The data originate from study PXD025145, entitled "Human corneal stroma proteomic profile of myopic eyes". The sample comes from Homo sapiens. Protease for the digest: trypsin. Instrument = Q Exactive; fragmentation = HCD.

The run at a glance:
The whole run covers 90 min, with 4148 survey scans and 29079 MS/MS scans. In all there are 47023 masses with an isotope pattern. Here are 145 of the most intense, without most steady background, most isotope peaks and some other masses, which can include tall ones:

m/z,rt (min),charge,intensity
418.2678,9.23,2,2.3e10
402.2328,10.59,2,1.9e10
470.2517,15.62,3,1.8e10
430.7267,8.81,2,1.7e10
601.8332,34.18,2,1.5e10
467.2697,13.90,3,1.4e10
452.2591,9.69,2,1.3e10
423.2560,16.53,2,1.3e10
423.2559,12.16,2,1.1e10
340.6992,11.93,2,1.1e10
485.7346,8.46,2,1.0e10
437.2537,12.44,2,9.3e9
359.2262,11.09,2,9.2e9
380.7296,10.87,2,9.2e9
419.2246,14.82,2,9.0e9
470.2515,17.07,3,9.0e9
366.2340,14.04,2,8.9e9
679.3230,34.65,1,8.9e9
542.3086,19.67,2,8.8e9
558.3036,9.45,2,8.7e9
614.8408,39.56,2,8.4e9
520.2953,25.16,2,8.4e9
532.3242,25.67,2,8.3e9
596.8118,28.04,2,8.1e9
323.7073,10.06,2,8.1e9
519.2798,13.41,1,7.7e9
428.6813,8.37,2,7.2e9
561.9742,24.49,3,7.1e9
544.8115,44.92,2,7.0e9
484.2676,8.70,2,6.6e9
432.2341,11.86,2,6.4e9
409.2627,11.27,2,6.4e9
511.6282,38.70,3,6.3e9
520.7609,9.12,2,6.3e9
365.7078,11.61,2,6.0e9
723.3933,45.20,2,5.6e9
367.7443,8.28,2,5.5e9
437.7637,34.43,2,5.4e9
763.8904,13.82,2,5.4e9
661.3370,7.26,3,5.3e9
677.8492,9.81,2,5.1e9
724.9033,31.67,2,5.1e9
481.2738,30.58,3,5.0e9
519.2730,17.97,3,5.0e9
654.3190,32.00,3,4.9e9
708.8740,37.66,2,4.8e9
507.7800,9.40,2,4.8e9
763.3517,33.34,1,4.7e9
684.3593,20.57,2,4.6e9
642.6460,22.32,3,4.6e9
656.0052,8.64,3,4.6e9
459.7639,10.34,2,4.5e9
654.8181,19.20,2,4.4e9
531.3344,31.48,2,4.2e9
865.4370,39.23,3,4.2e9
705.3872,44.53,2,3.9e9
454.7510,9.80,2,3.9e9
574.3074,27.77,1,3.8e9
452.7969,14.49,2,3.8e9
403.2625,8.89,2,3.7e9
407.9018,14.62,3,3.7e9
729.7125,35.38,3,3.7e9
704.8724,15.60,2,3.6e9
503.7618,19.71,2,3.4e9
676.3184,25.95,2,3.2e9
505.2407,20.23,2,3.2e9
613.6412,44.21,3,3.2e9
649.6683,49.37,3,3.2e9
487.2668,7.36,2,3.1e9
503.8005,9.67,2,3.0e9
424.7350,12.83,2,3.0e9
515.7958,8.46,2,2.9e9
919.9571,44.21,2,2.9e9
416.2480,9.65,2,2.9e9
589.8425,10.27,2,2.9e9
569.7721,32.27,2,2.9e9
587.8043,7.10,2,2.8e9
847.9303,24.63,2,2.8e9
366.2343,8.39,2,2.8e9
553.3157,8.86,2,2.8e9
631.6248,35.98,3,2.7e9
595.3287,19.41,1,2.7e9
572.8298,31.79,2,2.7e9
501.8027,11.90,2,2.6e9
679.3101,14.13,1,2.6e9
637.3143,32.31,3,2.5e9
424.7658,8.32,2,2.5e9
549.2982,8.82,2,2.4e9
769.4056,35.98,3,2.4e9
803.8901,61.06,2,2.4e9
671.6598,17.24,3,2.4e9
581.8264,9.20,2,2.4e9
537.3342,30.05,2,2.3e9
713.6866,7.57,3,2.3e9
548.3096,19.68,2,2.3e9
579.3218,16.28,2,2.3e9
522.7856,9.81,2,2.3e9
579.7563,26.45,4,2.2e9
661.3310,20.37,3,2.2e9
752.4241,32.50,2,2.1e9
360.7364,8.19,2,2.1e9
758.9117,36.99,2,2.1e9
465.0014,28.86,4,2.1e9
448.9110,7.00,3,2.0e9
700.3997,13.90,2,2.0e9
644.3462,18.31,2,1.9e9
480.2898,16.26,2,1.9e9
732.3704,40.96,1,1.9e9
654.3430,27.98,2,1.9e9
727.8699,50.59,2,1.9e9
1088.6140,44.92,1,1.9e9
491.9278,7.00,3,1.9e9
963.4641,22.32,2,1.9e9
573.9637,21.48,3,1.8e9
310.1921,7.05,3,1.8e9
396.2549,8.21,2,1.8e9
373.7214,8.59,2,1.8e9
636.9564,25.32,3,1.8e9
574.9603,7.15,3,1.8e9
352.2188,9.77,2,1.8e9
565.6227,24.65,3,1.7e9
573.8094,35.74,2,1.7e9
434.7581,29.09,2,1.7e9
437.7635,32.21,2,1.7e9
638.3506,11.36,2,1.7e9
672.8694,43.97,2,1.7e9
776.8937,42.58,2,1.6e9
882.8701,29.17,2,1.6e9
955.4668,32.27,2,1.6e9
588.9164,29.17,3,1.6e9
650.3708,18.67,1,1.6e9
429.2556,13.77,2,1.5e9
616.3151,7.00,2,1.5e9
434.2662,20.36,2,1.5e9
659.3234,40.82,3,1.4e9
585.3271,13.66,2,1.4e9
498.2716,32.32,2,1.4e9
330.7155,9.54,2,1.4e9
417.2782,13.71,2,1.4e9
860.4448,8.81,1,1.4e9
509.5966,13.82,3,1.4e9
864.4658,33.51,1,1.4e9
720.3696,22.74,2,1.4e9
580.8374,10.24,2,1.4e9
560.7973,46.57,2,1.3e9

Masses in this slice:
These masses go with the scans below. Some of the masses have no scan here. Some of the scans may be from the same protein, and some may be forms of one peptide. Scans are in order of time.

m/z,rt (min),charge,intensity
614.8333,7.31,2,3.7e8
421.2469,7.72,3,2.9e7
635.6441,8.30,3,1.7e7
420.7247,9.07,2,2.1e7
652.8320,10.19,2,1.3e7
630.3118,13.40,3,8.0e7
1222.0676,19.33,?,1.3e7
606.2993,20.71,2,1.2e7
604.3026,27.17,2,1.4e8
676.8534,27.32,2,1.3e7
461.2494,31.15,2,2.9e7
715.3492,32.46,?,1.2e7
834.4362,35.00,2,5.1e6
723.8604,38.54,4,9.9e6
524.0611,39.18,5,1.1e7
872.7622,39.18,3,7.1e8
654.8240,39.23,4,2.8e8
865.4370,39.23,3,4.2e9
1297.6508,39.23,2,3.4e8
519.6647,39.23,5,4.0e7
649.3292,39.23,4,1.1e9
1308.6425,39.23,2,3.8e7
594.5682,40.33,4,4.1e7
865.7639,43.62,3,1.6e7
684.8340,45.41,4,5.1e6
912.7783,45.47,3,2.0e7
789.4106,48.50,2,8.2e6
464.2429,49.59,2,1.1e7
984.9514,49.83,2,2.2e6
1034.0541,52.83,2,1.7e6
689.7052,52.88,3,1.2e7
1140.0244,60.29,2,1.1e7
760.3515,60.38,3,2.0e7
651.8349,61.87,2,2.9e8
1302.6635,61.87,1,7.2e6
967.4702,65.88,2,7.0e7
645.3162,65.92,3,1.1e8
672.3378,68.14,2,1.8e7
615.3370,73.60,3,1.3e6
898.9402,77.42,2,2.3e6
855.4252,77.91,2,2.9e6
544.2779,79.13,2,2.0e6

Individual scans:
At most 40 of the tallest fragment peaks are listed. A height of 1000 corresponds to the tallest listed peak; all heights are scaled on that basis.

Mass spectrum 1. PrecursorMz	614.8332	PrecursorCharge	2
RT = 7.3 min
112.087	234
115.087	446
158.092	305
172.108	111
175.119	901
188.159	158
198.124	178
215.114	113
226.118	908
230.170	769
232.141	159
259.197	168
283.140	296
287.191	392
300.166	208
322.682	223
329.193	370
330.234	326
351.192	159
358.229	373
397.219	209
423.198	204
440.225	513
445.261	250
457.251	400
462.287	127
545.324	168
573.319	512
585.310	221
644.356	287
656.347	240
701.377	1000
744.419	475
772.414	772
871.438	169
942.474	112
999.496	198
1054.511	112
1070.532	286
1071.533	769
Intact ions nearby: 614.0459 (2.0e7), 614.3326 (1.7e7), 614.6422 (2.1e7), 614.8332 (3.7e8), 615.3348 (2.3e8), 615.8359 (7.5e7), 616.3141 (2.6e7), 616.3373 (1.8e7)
Peaks accounted for: 701.38 [b6], 226.12 [PQ internal], 175.12 [y1], 772.41 [b7], 230.17 [tag ion], 440.23 [y4-NH3], 573.32 [b4], 744.42 [a7], 457.25 [y4], 287.19 [b1], 358.23 [b2], 330.23 [a2], 158.09 [y1-NH3], 283.14 [PQG internal], 644.36 [b5], 445.26 [b3], 656.35 [y7], 112.09 [immonium R-NH3], 585.31 [y6], 198.12 [PQ-CO internal], 871.44 [y9], 545.32 [a4], 259.20 [a1], 232.14 [y2], 215.11 [y2-NH3], 942.47 [y10]
Call: (+229.16)-GASQAGAPQGR - 99%
Protein: Gelsolin (GSN, P06396)

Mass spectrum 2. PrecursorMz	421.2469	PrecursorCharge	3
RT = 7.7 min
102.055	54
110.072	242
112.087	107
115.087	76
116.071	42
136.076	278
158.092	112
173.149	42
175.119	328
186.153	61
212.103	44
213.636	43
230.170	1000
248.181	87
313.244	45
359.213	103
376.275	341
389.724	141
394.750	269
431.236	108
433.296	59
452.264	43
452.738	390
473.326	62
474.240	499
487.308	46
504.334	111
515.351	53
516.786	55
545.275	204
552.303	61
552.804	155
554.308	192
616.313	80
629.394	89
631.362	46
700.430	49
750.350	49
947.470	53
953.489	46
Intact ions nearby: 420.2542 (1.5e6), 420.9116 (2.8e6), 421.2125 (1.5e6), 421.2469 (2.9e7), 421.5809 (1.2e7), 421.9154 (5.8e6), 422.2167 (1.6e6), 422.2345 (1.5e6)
Peaks accounted for: 230.17 [tag ion], 474.24 [b2], 376.28 [y1], 394.75 [y5++], 545.28 [b3], 112.09 [immonium R-NH3], 359.21 [b1], 629.39 [y3-NH3], 616.31 [b4], 102.06 [immonium E], 515.35 [y2-NH3], 700.43 [y4-NH3], 631.36 [p++], 452.26 [y6++]
Call: (+229.16)-EDAANRK(+229.16) - 99%
Protein: Gelsolin (GSN, P06396)

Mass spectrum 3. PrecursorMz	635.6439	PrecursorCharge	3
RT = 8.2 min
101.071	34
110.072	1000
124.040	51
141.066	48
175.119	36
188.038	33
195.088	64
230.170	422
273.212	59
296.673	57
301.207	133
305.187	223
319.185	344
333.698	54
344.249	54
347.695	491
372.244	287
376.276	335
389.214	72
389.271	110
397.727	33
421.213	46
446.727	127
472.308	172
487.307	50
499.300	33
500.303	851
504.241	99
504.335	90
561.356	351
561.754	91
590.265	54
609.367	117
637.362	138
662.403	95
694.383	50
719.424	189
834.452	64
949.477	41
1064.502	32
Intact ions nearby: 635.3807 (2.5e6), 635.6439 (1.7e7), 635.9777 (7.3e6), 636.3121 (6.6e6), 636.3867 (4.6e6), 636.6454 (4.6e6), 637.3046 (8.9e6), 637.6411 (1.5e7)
Peaks accounted for: 110.07 [immonium H], 500.30 [b3], 347.70 [b5++], 230.17 [tag ion], 561.36 [y3], 319.19 [b4++], 376.28 [y1], 372.24 [b2], 719.42 [y5], 472.31 [a3], 637.36 [b4], 301.21 [b1], 609.37 [a4], 662.40 [y4], 504.34 [y2], 195.09 [HG internal], 834.45 [y6], 273.21 [a1], 344.25 [a2], 487.31 [y2-NH3], 694.38 [b5], 421.21 [b6++], 949.48 [y7], 101.07 [immonium Q], 1064.50 [y8]
Call: (+229.16)-AAQHGM(+15.99)DDDGTGQK(+229.16) - 99%
Protein: Gelsolin (GSN, P06396)

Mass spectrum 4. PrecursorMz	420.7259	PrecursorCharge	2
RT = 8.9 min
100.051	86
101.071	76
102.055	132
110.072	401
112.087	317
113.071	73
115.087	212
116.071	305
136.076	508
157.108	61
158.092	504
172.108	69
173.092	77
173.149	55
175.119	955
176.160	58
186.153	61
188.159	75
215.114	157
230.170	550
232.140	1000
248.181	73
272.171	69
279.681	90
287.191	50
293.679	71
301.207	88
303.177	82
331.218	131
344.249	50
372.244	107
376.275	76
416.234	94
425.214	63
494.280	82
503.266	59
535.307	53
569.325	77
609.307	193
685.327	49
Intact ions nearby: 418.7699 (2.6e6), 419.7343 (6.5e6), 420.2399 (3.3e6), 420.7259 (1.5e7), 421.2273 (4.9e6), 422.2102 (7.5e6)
Peaks accounted for: no assignments
Call: no confident match

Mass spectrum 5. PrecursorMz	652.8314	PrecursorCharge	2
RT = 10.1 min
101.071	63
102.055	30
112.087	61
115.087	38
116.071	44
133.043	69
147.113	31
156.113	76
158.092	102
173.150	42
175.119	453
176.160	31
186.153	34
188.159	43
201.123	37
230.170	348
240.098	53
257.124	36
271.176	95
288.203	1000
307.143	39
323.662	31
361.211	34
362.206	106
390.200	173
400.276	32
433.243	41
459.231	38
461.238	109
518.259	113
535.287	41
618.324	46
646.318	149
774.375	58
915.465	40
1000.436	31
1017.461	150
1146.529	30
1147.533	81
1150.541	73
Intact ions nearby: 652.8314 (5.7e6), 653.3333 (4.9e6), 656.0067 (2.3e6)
Peaks accounted for: 288.20 [y2], 175.12 [y1], 230.17 [tag ion], 390.20 [b1], 1017.46 [b7], 646.32 [b4], 518.26 [b3], 461.24 [b2], 362.21 [a1], 158.09 [y1-NH3], 271.18 [y2-NH3], 133.04 [immonium C(cam)], 101.07 [immonium Q], 112.09 [immonium R-NH3], 774.38 [b5], 618.32 [a4], 433.24 [a2], 915.47 [y8], 257.12 [QQ internal], 1000.44 [b7-NH3]
Call: (+229.16)-C(+57.02)AGQQQDIR - 99%
Protein: Properdin (CFP, P27918)

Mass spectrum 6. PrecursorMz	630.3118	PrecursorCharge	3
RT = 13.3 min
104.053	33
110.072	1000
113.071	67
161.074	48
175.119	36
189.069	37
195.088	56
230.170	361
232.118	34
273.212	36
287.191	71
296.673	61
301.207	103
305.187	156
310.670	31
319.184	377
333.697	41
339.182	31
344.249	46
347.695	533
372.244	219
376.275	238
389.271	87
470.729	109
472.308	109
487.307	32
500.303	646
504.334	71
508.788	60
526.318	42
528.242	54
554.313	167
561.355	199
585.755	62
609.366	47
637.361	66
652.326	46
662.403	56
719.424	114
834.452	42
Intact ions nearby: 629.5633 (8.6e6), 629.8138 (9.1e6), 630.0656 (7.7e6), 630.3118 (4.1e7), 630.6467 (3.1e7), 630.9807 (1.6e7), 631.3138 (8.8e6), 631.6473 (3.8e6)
Compared with scan 3, this peptide measures about 16.00 Da lighter. Shared peaks include that scan's b4++, b5++, y1, y2, y3, y4, y5 and y6.
Peaks accounted for: 110.07 [immonium H], 500.30 [b3], 347.70 [b5++], 319.18 [b4++], 230.17 [tag ion], 376.28 [y1], 372.24 [b2], 561.36 [y3], 719.42 [y5], 472.31 [a3], 470.73 [b7++], 301.21 [b1], 504.33 [y2], 637.36 [b4], 585.76 [b9++], 662.40 [y4], 195.09 [HG internal], 528.24 [b8++], 161.07 [GM-CO internal], 609.37 [a4], 344.25 [a2], 834.45 [y6], 189.07 [GM internal], 273.21 [a1], 104.05 [immonium M], 487.31 [y2-NH3], 310.67 [b4-NH3++], 339.18 [b5-NH3++]
Call: (+229.16)-AAQHGMDDDGTGQK(+229.16) - 99%
Protein: Gelsolin (GSN, P06396)

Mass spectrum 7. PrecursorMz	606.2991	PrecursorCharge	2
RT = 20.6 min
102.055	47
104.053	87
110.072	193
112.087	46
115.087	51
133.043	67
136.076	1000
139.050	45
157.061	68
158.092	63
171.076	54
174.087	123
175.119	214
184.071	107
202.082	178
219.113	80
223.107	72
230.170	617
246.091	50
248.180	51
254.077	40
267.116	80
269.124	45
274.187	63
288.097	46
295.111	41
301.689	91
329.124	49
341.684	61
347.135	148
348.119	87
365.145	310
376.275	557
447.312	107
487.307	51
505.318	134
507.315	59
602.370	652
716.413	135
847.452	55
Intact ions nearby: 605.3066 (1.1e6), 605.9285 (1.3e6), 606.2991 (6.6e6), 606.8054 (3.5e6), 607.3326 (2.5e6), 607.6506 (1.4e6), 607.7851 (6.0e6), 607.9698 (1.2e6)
Peaks accounted for: 136.08 [immonium Y], 602.37 [y3], 230.17 [tag ion], 376.28 [y1], 365.15 [b3], 202.08 [b2], 347.14 [b3-H2O], 716.41 [y4], 505.32 [y2], 174.09 [a2], 184.07 [b2-H2O], 104.05 [immonium M], 348.12 [b3-NH3], 267.12 [YM-CO internal], 847.45 [y5], 487.31 [y2-H2O], 246.09 [MN internal], 102.06 [immonium E], 295.11 [YM internal]
Call: NSYMNPEK(+229.16) - 99%
Protein: Neprilysin (MME, P08473)

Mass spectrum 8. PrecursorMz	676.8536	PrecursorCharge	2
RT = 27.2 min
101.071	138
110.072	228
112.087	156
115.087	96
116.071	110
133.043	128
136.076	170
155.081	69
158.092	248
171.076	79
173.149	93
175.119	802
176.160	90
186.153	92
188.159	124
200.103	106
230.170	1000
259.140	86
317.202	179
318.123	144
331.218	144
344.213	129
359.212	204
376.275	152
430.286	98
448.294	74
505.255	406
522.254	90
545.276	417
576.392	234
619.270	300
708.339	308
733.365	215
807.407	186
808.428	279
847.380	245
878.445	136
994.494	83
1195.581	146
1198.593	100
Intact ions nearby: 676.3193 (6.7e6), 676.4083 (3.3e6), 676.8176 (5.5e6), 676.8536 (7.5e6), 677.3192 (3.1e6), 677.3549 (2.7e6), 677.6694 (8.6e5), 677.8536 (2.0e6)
Peaks accounted for: 230.17 [tag ion], 175.12 [y1], 545.28 [b3], 708.34 [b4], 808.43 [y7], 158.09 [y1-NH3], 359.21 [b1], 807.41 [b5], 136.08 [immonium Y], 112.09 [immonium R-NH3], 331.22 [a1], 101.07 [immonium Q], 878.45 [b6], 259.14 [y2-NH3], 994.49 [y9]
Call: (+229.16)-EADYVAQATR - 99%
Protein: Heme-binding protein 1 (HEBP1, Q9NRV9)

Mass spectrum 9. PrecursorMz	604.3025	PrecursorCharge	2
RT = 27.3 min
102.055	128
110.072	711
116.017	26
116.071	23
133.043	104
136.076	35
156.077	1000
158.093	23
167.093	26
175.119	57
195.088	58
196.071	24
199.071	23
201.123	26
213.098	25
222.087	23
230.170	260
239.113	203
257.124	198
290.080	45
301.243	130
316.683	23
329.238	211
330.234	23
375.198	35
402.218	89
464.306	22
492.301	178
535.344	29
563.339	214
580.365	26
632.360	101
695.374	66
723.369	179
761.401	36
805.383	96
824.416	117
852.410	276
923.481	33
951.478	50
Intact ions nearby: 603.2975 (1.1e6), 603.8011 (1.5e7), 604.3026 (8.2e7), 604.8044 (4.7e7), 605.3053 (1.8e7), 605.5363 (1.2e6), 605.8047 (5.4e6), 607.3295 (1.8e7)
Peaks accounted for: 156.08 [y1], 110.07 [immonium H], 852.41 [b5], 230.17 [tag ion], 563.34 [b3], 329.24 [b1], 239.11 [y2-H2O], 257.12 [y2], 723.37 [b4], 492.30 [b2], 301.24 [a1], 102.06 [immonium E], 824.42 [a5], 133.04 [immonium C(cam)], 695.37 [a4], 951.48 [b6], 290.08 [C(+57.02)E internal], 136.08 [immonium Y], 923.48 [a6], 535.34 [a3], 201.12 [VT internal], 464.31 [a2]
Call: (+229.16)-VYAC(+57.02)EVTH - 99%
Protein: Immunoglobulin kappa light chain (P0DOX7) (or a close relative)

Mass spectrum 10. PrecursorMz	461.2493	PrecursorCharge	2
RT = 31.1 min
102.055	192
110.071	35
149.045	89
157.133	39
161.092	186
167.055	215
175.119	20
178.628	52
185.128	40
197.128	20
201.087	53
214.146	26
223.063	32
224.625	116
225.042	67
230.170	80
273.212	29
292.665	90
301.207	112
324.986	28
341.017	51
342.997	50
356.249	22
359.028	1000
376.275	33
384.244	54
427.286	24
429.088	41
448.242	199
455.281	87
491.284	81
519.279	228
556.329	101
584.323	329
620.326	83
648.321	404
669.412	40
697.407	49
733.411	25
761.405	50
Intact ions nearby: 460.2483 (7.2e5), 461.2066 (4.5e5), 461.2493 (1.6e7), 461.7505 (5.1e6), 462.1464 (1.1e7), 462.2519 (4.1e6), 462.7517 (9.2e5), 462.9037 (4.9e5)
Peaks accounted for: 648.32 [b4], 584.32 [b4-CH4SO], 519.28 [b3], 448.24 [b2], 102.06 [immonium E], 161.09 [y2], 301.21 [b1], 455.28 [b3-CH4SO], 620.33 [a4], 491.28 [a3], 230.17 [tag ion], 384.24 [b2-CH4SO], 761.41 [b5], 697.41 [b5-CH4SO], 273.21 [a1], 733.41 [a5]
Call: (+229.16)-AM(+15.99)AELAA - 95%
Protein: Gelsolin (GSN, P06396)

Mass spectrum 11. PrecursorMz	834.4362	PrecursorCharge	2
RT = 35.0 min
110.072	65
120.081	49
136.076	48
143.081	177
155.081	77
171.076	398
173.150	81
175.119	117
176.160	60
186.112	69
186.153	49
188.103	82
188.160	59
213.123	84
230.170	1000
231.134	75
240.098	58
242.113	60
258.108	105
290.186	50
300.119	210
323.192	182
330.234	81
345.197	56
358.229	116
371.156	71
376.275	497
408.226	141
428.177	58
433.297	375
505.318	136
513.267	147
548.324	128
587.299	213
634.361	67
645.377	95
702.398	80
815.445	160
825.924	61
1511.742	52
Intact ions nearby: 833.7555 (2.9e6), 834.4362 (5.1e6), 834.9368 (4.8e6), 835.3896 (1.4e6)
Peaks accounted for: 230.17 [tag ion], 376.28 [y1], 587.30 [b3], 505.32 [y2], 358.23 [b1], 330.23 [a1], 634.36 [y3], 825.92 [p-NH3++], 120.08 [immonium F]
Call: (+229.16)-QNDFNSVEEK(+229.16) - 99%
Protein: Complement component C7 (C7, P10643)

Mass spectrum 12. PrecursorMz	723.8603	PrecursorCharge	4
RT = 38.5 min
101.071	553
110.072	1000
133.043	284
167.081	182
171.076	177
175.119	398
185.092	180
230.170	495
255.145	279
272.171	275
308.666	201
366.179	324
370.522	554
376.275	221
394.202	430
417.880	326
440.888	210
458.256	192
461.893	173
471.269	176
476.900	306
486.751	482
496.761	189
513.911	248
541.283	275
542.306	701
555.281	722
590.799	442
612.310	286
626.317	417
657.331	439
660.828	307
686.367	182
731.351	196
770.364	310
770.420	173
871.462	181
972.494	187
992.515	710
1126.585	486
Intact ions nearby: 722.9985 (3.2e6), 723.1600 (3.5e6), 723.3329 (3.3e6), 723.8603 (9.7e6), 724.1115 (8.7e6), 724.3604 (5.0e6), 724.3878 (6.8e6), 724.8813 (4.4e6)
Peaks accounted for: 110.07 [immonium H], 555.28 [b8++], 542.31 [y5], 370.52 [b8+++], 101.07 [immonium Q], 230.17 [tag ion], 1126.59 [y11], 486.75 [b7++], 590.80 [b9++], 657.33 [y6], 394.20 [b9+++], 626.32 [b10++], 175.12 [y1], 417.88 [b10+++], 366.18 [b4++], 770.36 [b12++], 133.04 [immonium C(cam)], 255.15 [y2-NH3], 272.17 [y2], 513.91 [b12+++], 308.67 [b3++], 731.35 [b4], 972.49 [b7], 167.08 [PS-H2O internal], 871.46 [y8], 185.09 [PS internal], 471.27 [y4], 770.42 [y7]
Call: (+229.16)-RDDDGALHAAC(+57.02)QVQPSATLDAAQPR - 99%
Protein: Extracellular superoxide dismutase [Cu-Zn] (SOD3, P08294)

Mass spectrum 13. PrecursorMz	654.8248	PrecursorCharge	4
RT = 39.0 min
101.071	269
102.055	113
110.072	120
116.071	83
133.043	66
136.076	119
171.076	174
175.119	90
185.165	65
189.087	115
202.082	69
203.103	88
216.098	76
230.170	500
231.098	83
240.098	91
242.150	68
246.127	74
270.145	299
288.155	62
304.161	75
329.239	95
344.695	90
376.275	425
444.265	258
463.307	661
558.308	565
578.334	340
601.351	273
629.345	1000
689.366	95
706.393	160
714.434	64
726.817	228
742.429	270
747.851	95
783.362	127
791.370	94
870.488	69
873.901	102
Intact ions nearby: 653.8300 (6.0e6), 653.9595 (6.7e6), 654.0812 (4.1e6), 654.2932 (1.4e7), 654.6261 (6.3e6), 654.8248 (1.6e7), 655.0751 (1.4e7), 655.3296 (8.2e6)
Peaks accounted for: 629.35 [b4], 463.31 [y2], 558.31 [b3], 230.17 [tag ion], 376.28 [y1], 578.33 [y3], 270.15 [SVT-H2O internal], 601.35 [a4], 742.43 [b5], 101.07 [immonium Q], 444.27 [b2], 706.39 [y4], 102.06 [immonium E], 873.90 [y14++], 689.37 [y4-NH3], 329.24 [b1], 344.70 [y4-H2O++], 203.10 [TE-CO internal], 231.10 [TE internal], 216.10 [QS internal], 202.08 [NS internal], 870.49 [b6], 242.15 [LQ internal], 714.43 [a5], 288.16 [SVT internal]
Call: (+229.16)-VDNALQSGNSQESVTEQDSK(+229.16) with a sodium ion in place of a proton (+21.982 Da); the site is not settled - 90%
Protein: Immunoglobulin kappa light chain (P0DOX7) (or a close relative)

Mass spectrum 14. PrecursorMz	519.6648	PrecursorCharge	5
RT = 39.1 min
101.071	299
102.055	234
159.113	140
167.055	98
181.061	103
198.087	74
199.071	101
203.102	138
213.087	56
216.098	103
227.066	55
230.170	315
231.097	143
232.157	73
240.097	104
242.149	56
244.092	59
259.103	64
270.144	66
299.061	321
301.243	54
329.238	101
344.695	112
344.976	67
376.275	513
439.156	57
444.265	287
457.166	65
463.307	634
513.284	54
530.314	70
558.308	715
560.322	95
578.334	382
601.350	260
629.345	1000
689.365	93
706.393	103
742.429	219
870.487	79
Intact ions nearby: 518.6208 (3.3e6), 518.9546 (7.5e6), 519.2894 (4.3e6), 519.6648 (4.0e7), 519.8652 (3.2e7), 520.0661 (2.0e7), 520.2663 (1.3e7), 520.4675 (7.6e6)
Against scan 13, this peptide measures about 21.98 Da lighter. Recurring here: scan 13's b3, b4, b5, b6, y1, y2, y3 and y4.
Peaks accounted for: 629.35 [b4], 558.31 [b3], 463.31 [y2], 376.28 [y1], 578.33 [y3], 230.17 [tag ion], 101.07 [immonium Q], 444.27 [b2], 601.35 [a4], 102.06 [immonium E], 742.43 [b5], 231.10 [TE internal], 203.10 [TE-CO internal], 344.70 [y4-H2O++], 706.39 [y4], 216.10 [QS internal], 329.24 [b1], 560.32 [y3-H2O], 689.37 [y4-NH3], 870.49 [b6], 198.09 [QS-H2O internal], 232.16 [y2++], 530.31 [a3], 259.10 [SGN internal], 244.09 [QD internal], 213.09 [TE-H2O internal], 242.15 [LQ internal], 301.24 [a1]
Call: (+229.16)-VDNALQSGNSQESVTEQDSK(+229.16) - 99%
Protein: Immunoglobulin kappa light chain (P0DOX7) (or a close relative)

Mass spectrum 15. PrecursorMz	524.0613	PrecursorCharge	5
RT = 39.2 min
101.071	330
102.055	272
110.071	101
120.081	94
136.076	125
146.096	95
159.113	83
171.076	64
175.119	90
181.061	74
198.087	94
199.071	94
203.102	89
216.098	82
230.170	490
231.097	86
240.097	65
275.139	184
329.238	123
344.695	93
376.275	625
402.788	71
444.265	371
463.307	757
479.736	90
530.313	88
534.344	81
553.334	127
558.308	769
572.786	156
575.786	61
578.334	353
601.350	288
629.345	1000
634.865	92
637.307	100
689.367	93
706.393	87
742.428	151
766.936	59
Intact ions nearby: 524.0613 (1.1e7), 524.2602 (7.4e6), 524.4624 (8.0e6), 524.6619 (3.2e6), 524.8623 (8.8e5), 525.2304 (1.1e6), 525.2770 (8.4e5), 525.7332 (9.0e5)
The same neutral mass and time as scan 13, whose b2, b3, b4, b5, y2, y3 and y4 recur. So it is probably the same peptide, though this scan can't settle it alone.
Peaks accounted for: no assignments
Call: no reliable match

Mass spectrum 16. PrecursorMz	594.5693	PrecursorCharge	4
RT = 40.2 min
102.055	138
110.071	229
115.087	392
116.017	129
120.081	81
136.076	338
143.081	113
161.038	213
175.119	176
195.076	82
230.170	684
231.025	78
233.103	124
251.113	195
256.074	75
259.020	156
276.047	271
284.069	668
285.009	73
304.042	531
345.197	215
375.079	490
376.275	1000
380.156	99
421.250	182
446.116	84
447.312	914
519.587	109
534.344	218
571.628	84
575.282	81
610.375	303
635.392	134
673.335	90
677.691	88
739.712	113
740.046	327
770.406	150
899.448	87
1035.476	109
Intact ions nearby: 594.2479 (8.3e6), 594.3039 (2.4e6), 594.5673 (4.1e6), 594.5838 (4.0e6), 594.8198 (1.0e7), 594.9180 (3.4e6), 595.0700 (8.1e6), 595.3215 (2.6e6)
Peaks accounted for: 376.28 [y1], 447.31 [y2], 230.17 [tag ion], 534.34 [y3], 345.20 [b1], 102.06 [immonium E], 635.39 [y4], 677.69 [y14+++]
Call: (+229.16)-DSQEEEK(+229.16)TEALTSAK(+229.16) with a sodium ion in place of a proton (+21.982 Da) (unlocalised) - 40%
Protein: Gelsolin (GSN, P06396), if the peptide is right

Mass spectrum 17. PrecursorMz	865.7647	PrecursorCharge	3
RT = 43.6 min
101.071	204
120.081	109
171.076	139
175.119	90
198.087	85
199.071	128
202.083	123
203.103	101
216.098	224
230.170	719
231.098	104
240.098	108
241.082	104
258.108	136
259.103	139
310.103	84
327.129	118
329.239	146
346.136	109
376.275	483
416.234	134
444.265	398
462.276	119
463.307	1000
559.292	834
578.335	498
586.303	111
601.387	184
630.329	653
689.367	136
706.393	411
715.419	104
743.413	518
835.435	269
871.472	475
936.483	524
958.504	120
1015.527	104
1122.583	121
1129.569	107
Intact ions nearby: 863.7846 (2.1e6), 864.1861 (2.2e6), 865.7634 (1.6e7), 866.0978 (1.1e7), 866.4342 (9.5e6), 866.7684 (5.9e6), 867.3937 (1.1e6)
Against scan 14, this peptide measures about 0.98 Da heavier. Shared peaks include that scan's b1, b2, y1, y2, y3 and y4. Shifted by that mass: scan 14's b3 to 559.29, b4 to 630.33, b5 to 743.41, b6 to 871.47.
Peaks accounted for: 463.31 [y2], 559.29 [b3], 230.17 [tag ion], 630.33 [b4], 936.48 [y6], 743.41 [b5], 578.34 [y3], 376.28 [y1], 871.47 [b6], 706.39 [y4], 444.27 [b2], 835.44 [y5], 216.10 [QS internal], 101.07 [immonium Q], 329.24 [b1], 259.10 [SGN internal], 258.11 [QE internal], 689.37 [y4-NH3], 202.08 [NS internal], 1122.58 [y8], 958.50 [b7], 346.14 [SGNS internal], 240.10 [QE-H2O internal], 1129.57 [b9], 1015.53 [b8], 231.10 [TE internal], 715.42 [a5], 203.10 [TE-CO internal], 198.09 [QS-H2O internal]
Call: (+229.16)-VDN(+0.98)ALQSGNSQESVTEQDSK(+229.16) - 99%
Protein: Immunoglobulin kappa light chain (P0DOX7) (or a close relative)

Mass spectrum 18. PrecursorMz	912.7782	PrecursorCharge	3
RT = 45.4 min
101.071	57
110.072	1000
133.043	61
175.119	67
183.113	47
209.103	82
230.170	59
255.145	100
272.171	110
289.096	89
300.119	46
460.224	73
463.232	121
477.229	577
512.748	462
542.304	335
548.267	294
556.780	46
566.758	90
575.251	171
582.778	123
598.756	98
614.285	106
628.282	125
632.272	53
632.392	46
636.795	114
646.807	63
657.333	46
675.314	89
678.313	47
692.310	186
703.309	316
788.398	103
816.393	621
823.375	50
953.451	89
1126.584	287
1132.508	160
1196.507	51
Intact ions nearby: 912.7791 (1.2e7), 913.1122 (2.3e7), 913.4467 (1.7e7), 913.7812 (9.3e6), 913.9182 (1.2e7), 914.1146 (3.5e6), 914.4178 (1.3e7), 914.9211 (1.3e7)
Relative to scan 12, the neutral mass is about 156.10 Da lighter. Shared peaks include that scan's y1, y2, y5, y6 and y11. Moved by the same mass, divided by the ion's charge: scan 12's b4 to 575.25 (b3 here), b7 to 816.39 (b6 here), b8++ to 477.23 (b7++ here), b9++ to 512.75 (b8++ here), b10++ to 548.27 (b9++ here).
Peaks accounted for: 110.07 [immonium H], 816.39 [b6], 477.23 [b7++], 512.75 [b8++], 542.30 [y5], 703.31 [b5], 548.27 [b9++], 1126.58 [y11], 692.31 [b11++], 575.25 [b3], 628.28 [b10++], 272.17 [y2], 788.40 [a6], 255.15 [y2-NH3], 289.10 [C(+57.02)Q internal], 675.31 [a5], 953.45 [b7], 209.10 [HA internal], 460.22 [b2], 175.12 [y1], 133.04 [immonium C(cam)], 230.17 [tag ion], 101.07 [immonium Q], 632.27 [b4], 657.33 [y6]
Call: (+229.16)-DDDGALHAAC(+57.02)QVQPSATLDAAQPR - 99%
Protein: Extracellular superoxide dismutase [Cu-Zn] (SOD3, P08294)

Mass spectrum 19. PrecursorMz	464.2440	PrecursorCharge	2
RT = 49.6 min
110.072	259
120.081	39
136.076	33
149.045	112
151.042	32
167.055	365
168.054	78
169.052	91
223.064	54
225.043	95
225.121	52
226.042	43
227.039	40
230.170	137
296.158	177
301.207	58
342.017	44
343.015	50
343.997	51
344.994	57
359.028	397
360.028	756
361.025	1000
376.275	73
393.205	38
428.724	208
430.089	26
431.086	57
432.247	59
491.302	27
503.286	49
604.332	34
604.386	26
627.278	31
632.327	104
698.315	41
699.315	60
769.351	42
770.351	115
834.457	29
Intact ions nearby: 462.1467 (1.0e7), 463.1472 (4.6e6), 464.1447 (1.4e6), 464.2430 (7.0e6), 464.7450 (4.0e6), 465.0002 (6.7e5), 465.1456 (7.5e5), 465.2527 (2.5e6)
Peaks accounted for: no assignments
Call: unidentified

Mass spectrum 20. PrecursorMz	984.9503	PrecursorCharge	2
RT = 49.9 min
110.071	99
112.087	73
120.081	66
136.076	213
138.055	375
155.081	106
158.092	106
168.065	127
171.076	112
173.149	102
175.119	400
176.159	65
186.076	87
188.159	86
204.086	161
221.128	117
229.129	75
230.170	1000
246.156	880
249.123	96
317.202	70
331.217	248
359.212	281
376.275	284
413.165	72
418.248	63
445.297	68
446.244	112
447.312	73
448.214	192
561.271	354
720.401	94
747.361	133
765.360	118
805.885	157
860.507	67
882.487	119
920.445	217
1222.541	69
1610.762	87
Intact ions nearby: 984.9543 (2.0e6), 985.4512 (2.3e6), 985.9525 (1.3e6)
Peaks accounted for: 230.17 [tag ion], 246.16 [y2], 175.12 [y1], 561.27 [b3], 448.21 [y4], 747.36 [y7], 765.36 [b5], 446.24 [b2], 158.09 [y1-NH3], 229.13 [y2-NH3], 112.09 [immonium R-NH3], 317.20 [b1], 1222.54 [b9], 120.08 [immonium F], 418.25 [a2]
Call: (+229.16)-SEDFGVNEDLADSDAR - 99%
Protein: Annexin A1 (ANXA1, P04083)

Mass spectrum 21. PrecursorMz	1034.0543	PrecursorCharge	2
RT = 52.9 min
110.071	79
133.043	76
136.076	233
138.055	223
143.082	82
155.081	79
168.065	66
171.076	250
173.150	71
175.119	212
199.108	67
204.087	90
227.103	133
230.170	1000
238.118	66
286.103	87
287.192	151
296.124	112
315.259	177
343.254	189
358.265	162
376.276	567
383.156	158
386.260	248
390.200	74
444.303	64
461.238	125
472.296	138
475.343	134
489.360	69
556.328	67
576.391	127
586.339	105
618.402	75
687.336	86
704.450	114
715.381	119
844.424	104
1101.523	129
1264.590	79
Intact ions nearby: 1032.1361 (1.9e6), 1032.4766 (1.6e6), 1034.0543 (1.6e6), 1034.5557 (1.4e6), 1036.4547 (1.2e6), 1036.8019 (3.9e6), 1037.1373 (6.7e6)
Peaks accounted for: 230.17 [tag ion], 376.28 [y1], 136.08 [immonium Y], 343.25 [b1], 315.26 [a1], 358.27 [y1-H2O], 472.30 [b2], 475.34 [y2], 1101.52 [b7], 576.39 [y3], 715.38 [b4], 704.45 [y4], 586.34 [b3], 844.42 [b5], 1264.59 [b8], 444.30 [a2]
Call: (+229.16)-IENEEQEYVQTVK(+229.16) - 99%
Protein: Annexin A1 (ANXA1, P04083)

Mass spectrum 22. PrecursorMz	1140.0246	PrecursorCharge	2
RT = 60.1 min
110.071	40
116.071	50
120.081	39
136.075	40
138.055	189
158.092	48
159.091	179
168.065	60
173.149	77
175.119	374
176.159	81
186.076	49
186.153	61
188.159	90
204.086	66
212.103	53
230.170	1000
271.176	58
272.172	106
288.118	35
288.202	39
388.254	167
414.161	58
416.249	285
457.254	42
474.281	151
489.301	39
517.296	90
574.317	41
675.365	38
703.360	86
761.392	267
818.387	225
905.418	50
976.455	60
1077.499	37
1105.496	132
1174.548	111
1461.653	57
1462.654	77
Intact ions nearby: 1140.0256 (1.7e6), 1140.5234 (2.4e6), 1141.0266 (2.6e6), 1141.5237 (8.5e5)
Peaks accounted for: 230.17 [tag ion], 175.12 [y1], 416.25 [b1], 761.39 [y6], 818.39 [b5], 159.09 [immonium W], 388.25 [a1], 474.28 [y3], 1105.50 [b8], 1174.55 [y10], 517.30 [b2], 703.36 [b4], 1462.65 [y13 M+1], 976.46 [b7], 414.16 [PNSD internal], 271.18 [y2-NH3], 1461.65 [y13], 212.10 [PN internal], 905.42 [b6], 158.09 [y1-NH3], 457.25 [y3-NH3], 574.32 [b3], 489.30 [a2], 288.20 [y2], 675.37 [a4], 1077.50 [y9], 288.12 [TGE internal]
Call: (+229.16)-WTGEDSAEPNSDSAEWIR - 99%
Protein: Extracellular superoxide dismutase [Cu-Zn] (SOD3, P08294)

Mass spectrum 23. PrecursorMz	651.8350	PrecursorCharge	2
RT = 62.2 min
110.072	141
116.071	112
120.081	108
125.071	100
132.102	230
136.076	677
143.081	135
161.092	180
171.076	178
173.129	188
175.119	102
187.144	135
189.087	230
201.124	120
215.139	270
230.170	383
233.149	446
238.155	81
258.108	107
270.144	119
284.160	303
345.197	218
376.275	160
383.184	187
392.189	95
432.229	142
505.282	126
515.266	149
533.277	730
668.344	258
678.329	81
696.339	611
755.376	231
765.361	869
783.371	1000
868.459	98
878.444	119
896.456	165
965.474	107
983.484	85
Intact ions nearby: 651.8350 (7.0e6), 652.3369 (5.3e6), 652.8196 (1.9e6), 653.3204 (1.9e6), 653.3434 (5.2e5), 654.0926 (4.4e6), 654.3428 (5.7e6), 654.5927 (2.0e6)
Peaks accounted for: 783.37 [b5], 765.36 [b5-H2O], 533.28 [b3], 136.08 [immonium Y], 696.34 [b4], 233.15 [y2], 230.17 [tag ion], 215.14 [y2-H2O], 668.34 [a4], 755.38 [a5], 132.10 [y1], 189.09 [ST internal], 345.20 [b1], 173.13 [SL-CO internal], 161.09 [ST-CO internal], 171.08 [ST-H2O internal], 896.46 [b6], 515.27 [b3-H2O], 432.23 [b2], 505.28 [a3], 201.12 [SL internal], 878.44 [b6-H2O], 965.47 [b7-H2O], 868.46 [a6], 983.48 [b7], 678.33 [b4-H2O]
Call: (+229.16)-DSTYSLSSTL - 99%
Protein: Immunoglobulin kappa light chain (P0DOX7) (or a close relative)

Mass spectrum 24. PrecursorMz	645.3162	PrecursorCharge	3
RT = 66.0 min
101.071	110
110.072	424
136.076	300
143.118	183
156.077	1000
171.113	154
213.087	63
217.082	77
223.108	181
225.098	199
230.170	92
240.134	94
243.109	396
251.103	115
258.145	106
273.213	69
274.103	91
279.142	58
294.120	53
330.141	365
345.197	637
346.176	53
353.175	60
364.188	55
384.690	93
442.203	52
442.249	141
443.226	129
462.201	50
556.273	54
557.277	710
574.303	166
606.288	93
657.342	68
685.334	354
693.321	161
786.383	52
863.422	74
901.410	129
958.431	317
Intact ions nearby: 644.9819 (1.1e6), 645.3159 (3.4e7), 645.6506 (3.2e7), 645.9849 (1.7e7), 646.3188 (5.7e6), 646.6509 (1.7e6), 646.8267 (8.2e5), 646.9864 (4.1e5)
Peaks accounted for: 156.08 [y1], 557.28 [b3], 345.20 [b1], 110.07 [immonium H], 243.11 [y2], 330.14 [y3], 685.33 [b4], 958.43 [b7], 136.08 [immonium Y], 225.10 [y2-H2O], 143.12 [GL-CO internal], 223.11 [SY-CO internal], 693.32 [y6], 171.11 [GL internal], 442.25 [b2], 901.41 [b6], 443.23 [y4], 251.10 [SY internal], 101.07 [immonium Q], 258.15 [GLS internal], 240.13 [GLS-H2O internal], 606.29 [y5], 230.17 [tag ion], 274.10 [TDG internal], 217.08 [TD internal], 863.42 [y8], 657.34 [a4], 213.09 [PD internal], 364.19 [LSY internal], 346.18 [LSY-H2O internal], 786.38 [b5]
Call: (+229.16)-DPDQTDGLGLSYLSSH - 99%
Protein: Gelsolin (GSN, P06396)

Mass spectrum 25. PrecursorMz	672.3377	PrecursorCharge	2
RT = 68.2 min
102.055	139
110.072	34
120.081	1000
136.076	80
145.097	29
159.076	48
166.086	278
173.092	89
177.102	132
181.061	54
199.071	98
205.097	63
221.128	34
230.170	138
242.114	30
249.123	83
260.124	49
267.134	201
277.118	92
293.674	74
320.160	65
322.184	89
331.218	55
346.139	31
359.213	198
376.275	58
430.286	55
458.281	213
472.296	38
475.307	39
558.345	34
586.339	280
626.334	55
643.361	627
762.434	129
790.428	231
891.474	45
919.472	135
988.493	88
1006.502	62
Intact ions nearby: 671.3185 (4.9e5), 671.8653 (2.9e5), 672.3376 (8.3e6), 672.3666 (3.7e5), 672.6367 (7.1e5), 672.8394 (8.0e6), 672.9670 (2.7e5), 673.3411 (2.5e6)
Peaks accounted for: 120.08 [immonium F], 643.36 [b4], 586.34 [b3], 166.09 [y1], 790.43 [b5], 458.28 [b2], 267.13 [y2], 359.21 [b1], 102.06 [immonium E], 230.17 [tag ion], 919.47 [b6], 177.10 [GF-CO internal], 762.43 [a5], 277.12 [FE internal], 173.09 [AT internal], 988.49 [b7-H2O], 249.12 [y2-H2O], 320.16 [y3-H2O], 205.10 [GF internal], 1006.50 [b7], 430.29 [a2], 626.33 [b4-NH3], 331.22 [a1], 260.12 [SAT internal], 159.08 [SA internal], 891.47 [a6], 558.35 [a3], 242.11 [SAT-H2O internal], 145.10 [AT-CO internal]
Call: (+229.16)-EVQGFESATF - 99%
Protein: Gelsolin (GSN, P06396)

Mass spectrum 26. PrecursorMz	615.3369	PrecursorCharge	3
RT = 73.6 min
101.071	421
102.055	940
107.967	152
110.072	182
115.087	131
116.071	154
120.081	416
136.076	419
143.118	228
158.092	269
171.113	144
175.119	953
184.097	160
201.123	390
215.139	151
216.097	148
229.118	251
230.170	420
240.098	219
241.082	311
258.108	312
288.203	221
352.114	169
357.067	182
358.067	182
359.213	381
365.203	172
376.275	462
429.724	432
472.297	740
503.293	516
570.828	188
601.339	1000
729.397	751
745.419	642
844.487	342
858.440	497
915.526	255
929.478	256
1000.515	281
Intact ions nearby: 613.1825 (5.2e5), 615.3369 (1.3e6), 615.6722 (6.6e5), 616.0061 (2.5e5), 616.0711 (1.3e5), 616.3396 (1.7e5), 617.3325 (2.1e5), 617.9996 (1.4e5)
Peaks accounted for: 601.34 [b3], 175.12 [y1], 102.06 [immonium E], 729.40 [b4], 472.30 [b2], 745.42 [y6], 503.29 [y4], 858.44 [b5], 101.07 [immonium Q], 230.17 [tag ion], 201.12 [LS internal], 359.21 [b1], 844.49 [y7], 258.11 [EQ internal], 1000.52 [b7], 158.09 [y1-NH3], 929.48 [b6], 915.53 [y8], 229.12 [VE internal], 143.12 [AV-CO internal], 288.20 [y2], 240.10 [EQ-H2O internal], 216.10 [SQ internal], 171.11 [AV internal]
Call: (+229.16)-EIEQEAAVELSQLR - 99%
Protein: Cytochrome b-c1 complex subunit Rieske, mitochondrial (UQCRFS1, P47985)

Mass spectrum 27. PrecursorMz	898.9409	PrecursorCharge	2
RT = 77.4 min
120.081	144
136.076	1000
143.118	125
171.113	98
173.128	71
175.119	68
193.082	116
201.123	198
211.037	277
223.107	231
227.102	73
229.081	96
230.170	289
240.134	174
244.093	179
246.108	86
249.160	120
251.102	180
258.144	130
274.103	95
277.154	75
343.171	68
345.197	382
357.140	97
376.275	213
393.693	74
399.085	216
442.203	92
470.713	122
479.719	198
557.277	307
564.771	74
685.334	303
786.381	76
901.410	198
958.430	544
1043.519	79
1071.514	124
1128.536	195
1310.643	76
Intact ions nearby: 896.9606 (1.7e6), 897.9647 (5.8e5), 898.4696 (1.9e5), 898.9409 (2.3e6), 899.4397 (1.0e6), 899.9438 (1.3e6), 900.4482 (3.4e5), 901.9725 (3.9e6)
Against scan 24, this peptide measures about 137.06 Da lighter. The peaks in common include scan 24's b1, b3, b4, b5, b6 and b7. Shifted by that mass: scan 24's y3 to 193.08 (y2 here).
Peaks accounted for: 136.08 [immonium Y], 958.43 [b7], 345.20 [b1], 557.28 [b3], 685.33 [b4], 230.17 [tag ion], 223.11 [SY-CO internal], 901.41 [b6], 201.12 [LS internal], 1128.54 [b9], 251.10 [SY internal], 244.09 [DQ internal], 240.13 [GLS-H2O internal], 258.14 [GLS internal], 143.12 [GL-CO internal], 1071.51 [b8], 249.16 [YL-CO internal], 193.08 [y2], 171.11 [GL internal], 274.10 [TDG internal], 1043.52 [a8], 1310.64 [b11-H2O], 786.38 [b5], 277.15 [YL internal], 173.13 [LS-CO internal]
Call: (+229.16)-DPDQTDGLGLSYLSS - 99%
Protein: Gelsolin (GSN, P06396)

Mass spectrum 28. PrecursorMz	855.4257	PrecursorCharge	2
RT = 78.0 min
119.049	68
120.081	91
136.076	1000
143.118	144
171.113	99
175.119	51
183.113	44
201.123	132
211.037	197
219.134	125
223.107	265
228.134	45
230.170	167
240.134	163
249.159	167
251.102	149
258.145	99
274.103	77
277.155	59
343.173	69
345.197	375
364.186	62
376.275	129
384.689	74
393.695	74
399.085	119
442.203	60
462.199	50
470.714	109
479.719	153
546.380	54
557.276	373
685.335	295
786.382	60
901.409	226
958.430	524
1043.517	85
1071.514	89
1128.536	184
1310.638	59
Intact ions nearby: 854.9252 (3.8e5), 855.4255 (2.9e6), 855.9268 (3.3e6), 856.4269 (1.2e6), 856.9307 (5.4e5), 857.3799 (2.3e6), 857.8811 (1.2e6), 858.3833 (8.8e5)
Compared with scan 27, this peptide measures about 87.03 Da lighter. Recurring here: scan 27's b1, b3, b4, b5, b6, b7, b8 and b9.
Peaks accounted for: 136.08 [immonium Y], 958.43 [b7], 345.20 [b1], 557.28 [b3], 685.34 [b4], 223.11 [SY-CO internal], 901.41 [b6], 1128.54 [b9], 249.16 [YL-CO internal], 230.17 [tag ion], 240.13 [GLS-H2O internal], 251.10 [SY internal], 143.12 [GL-CO internal], 201.12 [y2-H2O], 219.13 [y2], 258.15 [GLS internal], 171.11 [GL internal], 1071.51 [b8], 1043.52 [a8], 274.10 [TDG internal], 364.19 [y3-H2O], 786.38 [b5], 1310.64 [b11-H2O], 277.16 [YL internal], 228.13 [GLG internal]
Call: (+229.16)-DPDQTDGLGLSYLS - 99%
Protein: Gelsolin (GSN, P06396)

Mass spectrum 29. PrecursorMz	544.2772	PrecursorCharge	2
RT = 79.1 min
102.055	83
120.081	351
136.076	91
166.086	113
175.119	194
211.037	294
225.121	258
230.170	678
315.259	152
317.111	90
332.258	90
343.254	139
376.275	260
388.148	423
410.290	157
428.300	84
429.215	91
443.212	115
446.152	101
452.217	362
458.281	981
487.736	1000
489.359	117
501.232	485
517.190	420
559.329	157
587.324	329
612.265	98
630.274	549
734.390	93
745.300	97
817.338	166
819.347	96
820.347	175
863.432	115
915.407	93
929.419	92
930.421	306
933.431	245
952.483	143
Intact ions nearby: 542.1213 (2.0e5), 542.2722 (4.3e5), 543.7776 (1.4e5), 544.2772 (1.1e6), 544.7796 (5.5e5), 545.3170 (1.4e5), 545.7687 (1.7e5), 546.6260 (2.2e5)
Peaks accounted for: no assignments
Call: no reliable match

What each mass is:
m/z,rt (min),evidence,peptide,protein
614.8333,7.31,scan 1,(+229.16)-GASQAGAPQGR,GSN
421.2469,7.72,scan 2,(+229.16)-EDAANRK(+229.16),GSN
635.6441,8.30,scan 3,(+229.16)-AAQHGM(+15.99)DDDGTGQK(+229.16),GSN
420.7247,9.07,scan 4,not assigned,-
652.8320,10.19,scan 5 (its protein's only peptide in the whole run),(+229.16)-C(+57.02)AGQQQDIR,CFP (rests on one peptide)
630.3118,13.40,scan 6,(+229.16)-AAQHGMDDDGTGQK(+229.16),GSN
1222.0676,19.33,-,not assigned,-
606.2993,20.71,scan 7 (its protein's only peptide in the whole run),NSYMNPEK(+229.16),MME (rests on one peptide)
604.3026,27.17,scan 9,(+229.16)-VYAC(+57.02)EVTH,Immunoglobulin kappa light chain (P0DOX7) (or a close relative)
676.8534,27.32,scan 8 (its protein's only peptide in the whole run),(+229.16)-EADYVAQATR,HEBP1 (rests on one peptide)
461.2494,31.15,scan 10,(+229.16)-AM(+15.99)AELAA,GSN
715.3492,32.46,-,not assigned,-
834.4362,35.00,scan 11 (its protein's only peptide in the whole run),(+229.16)-QNDFNSVEEK(+229.16),C7 (rests on one peptide)
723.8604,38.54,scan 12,(+229.16)-RDDDGALHAAC(+57.02)QVQPSATLDAAQPR,SOD3
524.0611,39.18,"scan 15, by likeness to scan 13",(+229.16)-VDNALQSGNSQESVTEQDSK(+229.16) + a sodium ion in place of a proton (+21.982 Da) (site open),Immunoglobulin kappa light chain (P0DOX7) (or a close relative)
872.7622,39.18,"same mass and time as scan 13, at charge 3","(+229.16)-VDNALQSGNSQESVTEQDSK(+229.16) and a sodium ion in place of a proton (+21.982 Da), position not fixed by the fragments",Immunoglobulin kappa light chain (P0DOX7) (or a close relative)
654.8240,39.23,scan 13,(+229.16)-VDNALQSGNSQESVTEQDSK(+229.16) with a sodium ion in place of a proton (+21.982 Da); the site is not settled,Immunoglobulin kappa light chain (P0DOX7) (or a close relative)
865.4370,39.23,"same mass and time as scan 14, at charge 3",(+229.16)-VDNALQSGNSQESVTEQDSK(+229.16),Immunoglobulin kappa light chain (P0DOX7) (or a close relative)
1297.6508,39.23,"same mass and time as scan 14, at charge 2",(+229.16)-VDNALQSGNSQESVTEQDSK(+229.16),Immunoglobulin kappa light chain (P0DOX7) (or a close relative)
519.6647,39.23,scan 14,(+229.16)-VDNALQSGNSQESVTEQDSK(+229.16),Immunoglobulin kappa light chain (P0DOX7) (or a close relative)
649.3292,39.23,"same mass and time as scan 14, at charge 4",(+229.16)-VDNALQSGNSQESVTEQDSK(+229.16),Immunoglobulin kappa light chain (P0DOX7) (or a close relative)
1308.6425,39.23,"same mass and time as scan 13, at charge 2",(+229.16)-VDNALQSGNSQESVTEQDSK(+229.16) + a sodium ion in place of a proton (+21.982 Da) (site open),Immunoglobulin kappa light chain (P0DOX7) (or a close relative)
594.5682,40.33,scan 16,"(+229.16)-DSQEEEK(+229.16)TEALTSAK(+229.16) plus a sodium ion in place of a proton (+21.982 Da), site not determined (only a guess)","GSN, if the peptide is right"
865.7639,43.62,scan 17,(+229.16)-VDN(+0.98)ALQSGNSQESVTEQDSK(+229.16),Immunoglobulin kappa light chain (P0DOX7) (or a close relative)
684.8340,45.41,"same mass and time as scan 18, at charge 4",(+229.16)-DDDGALHAAC(+57.02)QVQPSATLDAAQPR,SOD3
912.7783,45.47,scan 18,(+229.16)-DDDGALHAAC(+57.02)QVQPSATLDAAQPR,SOD3
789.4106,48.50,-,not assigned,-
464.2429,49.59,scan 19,not assigned,-
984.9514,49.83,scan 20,(+229.16)-SEDFGVNEDLADSDAR,ANXA1
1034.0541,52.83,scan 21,(+229.16)-IENEEQEYVQTVK(+229.16),ANXA1
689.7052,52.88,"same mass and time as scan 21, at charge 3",(+229.16)-IENEEQEYVQTVK(+229.16),ANXA1
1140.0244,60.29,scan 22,(+229.16)-WTGEDSAEPNSDSAEWIR,SOD3
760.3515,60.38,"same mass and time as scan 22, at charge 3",(+229.16)-WTGEDSAEPNSDSAEWIR,SOD3
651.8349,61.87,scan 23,(+229.16)-DSTYSLSSTL,Immunoglobulin kappa light chain (P0DOX7) (or a close relative)
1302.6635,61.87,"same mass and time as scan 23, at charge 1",(+229.16)-DSTYSLSSTL,Immunoglobulin kappa light chain (P0DOX7) (or a close relative)
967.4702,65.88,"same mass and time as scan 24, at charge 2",(+229.16)-DPDQTDGLGLSYLSSH,GSN
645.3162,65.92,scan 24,(+229.16)-DPDQTDGLGLSYLSSH,GSN
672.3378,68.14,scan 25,(+229.16)-EVQGFESATF,GSN
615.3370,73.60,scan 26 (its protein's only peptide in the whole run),(+229.16)-EIEQEAAVELSQLR,UQCRFS1 (rests on one peptide)
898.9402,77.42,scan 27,(+229.16)-DPDQTDGLGLSYLSS,GSN
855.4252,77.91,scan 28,(+229.16)-DPDQTDGLGLSYLS,GSN
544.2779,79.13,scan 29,not assigned,-

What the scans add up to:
- Scans 1, 2, 3, 6, 10, 24, 25, 27 and 28: 8 peptides of Gelsolin (GSN, P06396). These scans cover residues 33-43, 148-157, 290-296, 398-413, 434-447 and 776-782 of its 782 residues. Scan 16 may belong here too.
- Scans 9, 13, 14, 17 and 23: 3 peptides of Immunoglobulin kappa light chain (P0DOX7). These scans cover residues 150-179 and 191-198 of its 214 residues. Each could also come from a close relative.
- Scans 12, 18 and 22: 3 peptides of Extracellular superoxide dismutase [Cu-Zn] (SOD3, P08294). These scans cover residues 19-36 and 53-77 of its 240 residues.
- Scans 20 and 21: 2 peptides of Annexin A1 (ANXA1, P04083). These scans cover residues 14-26 and 189-204 of its 346 residues.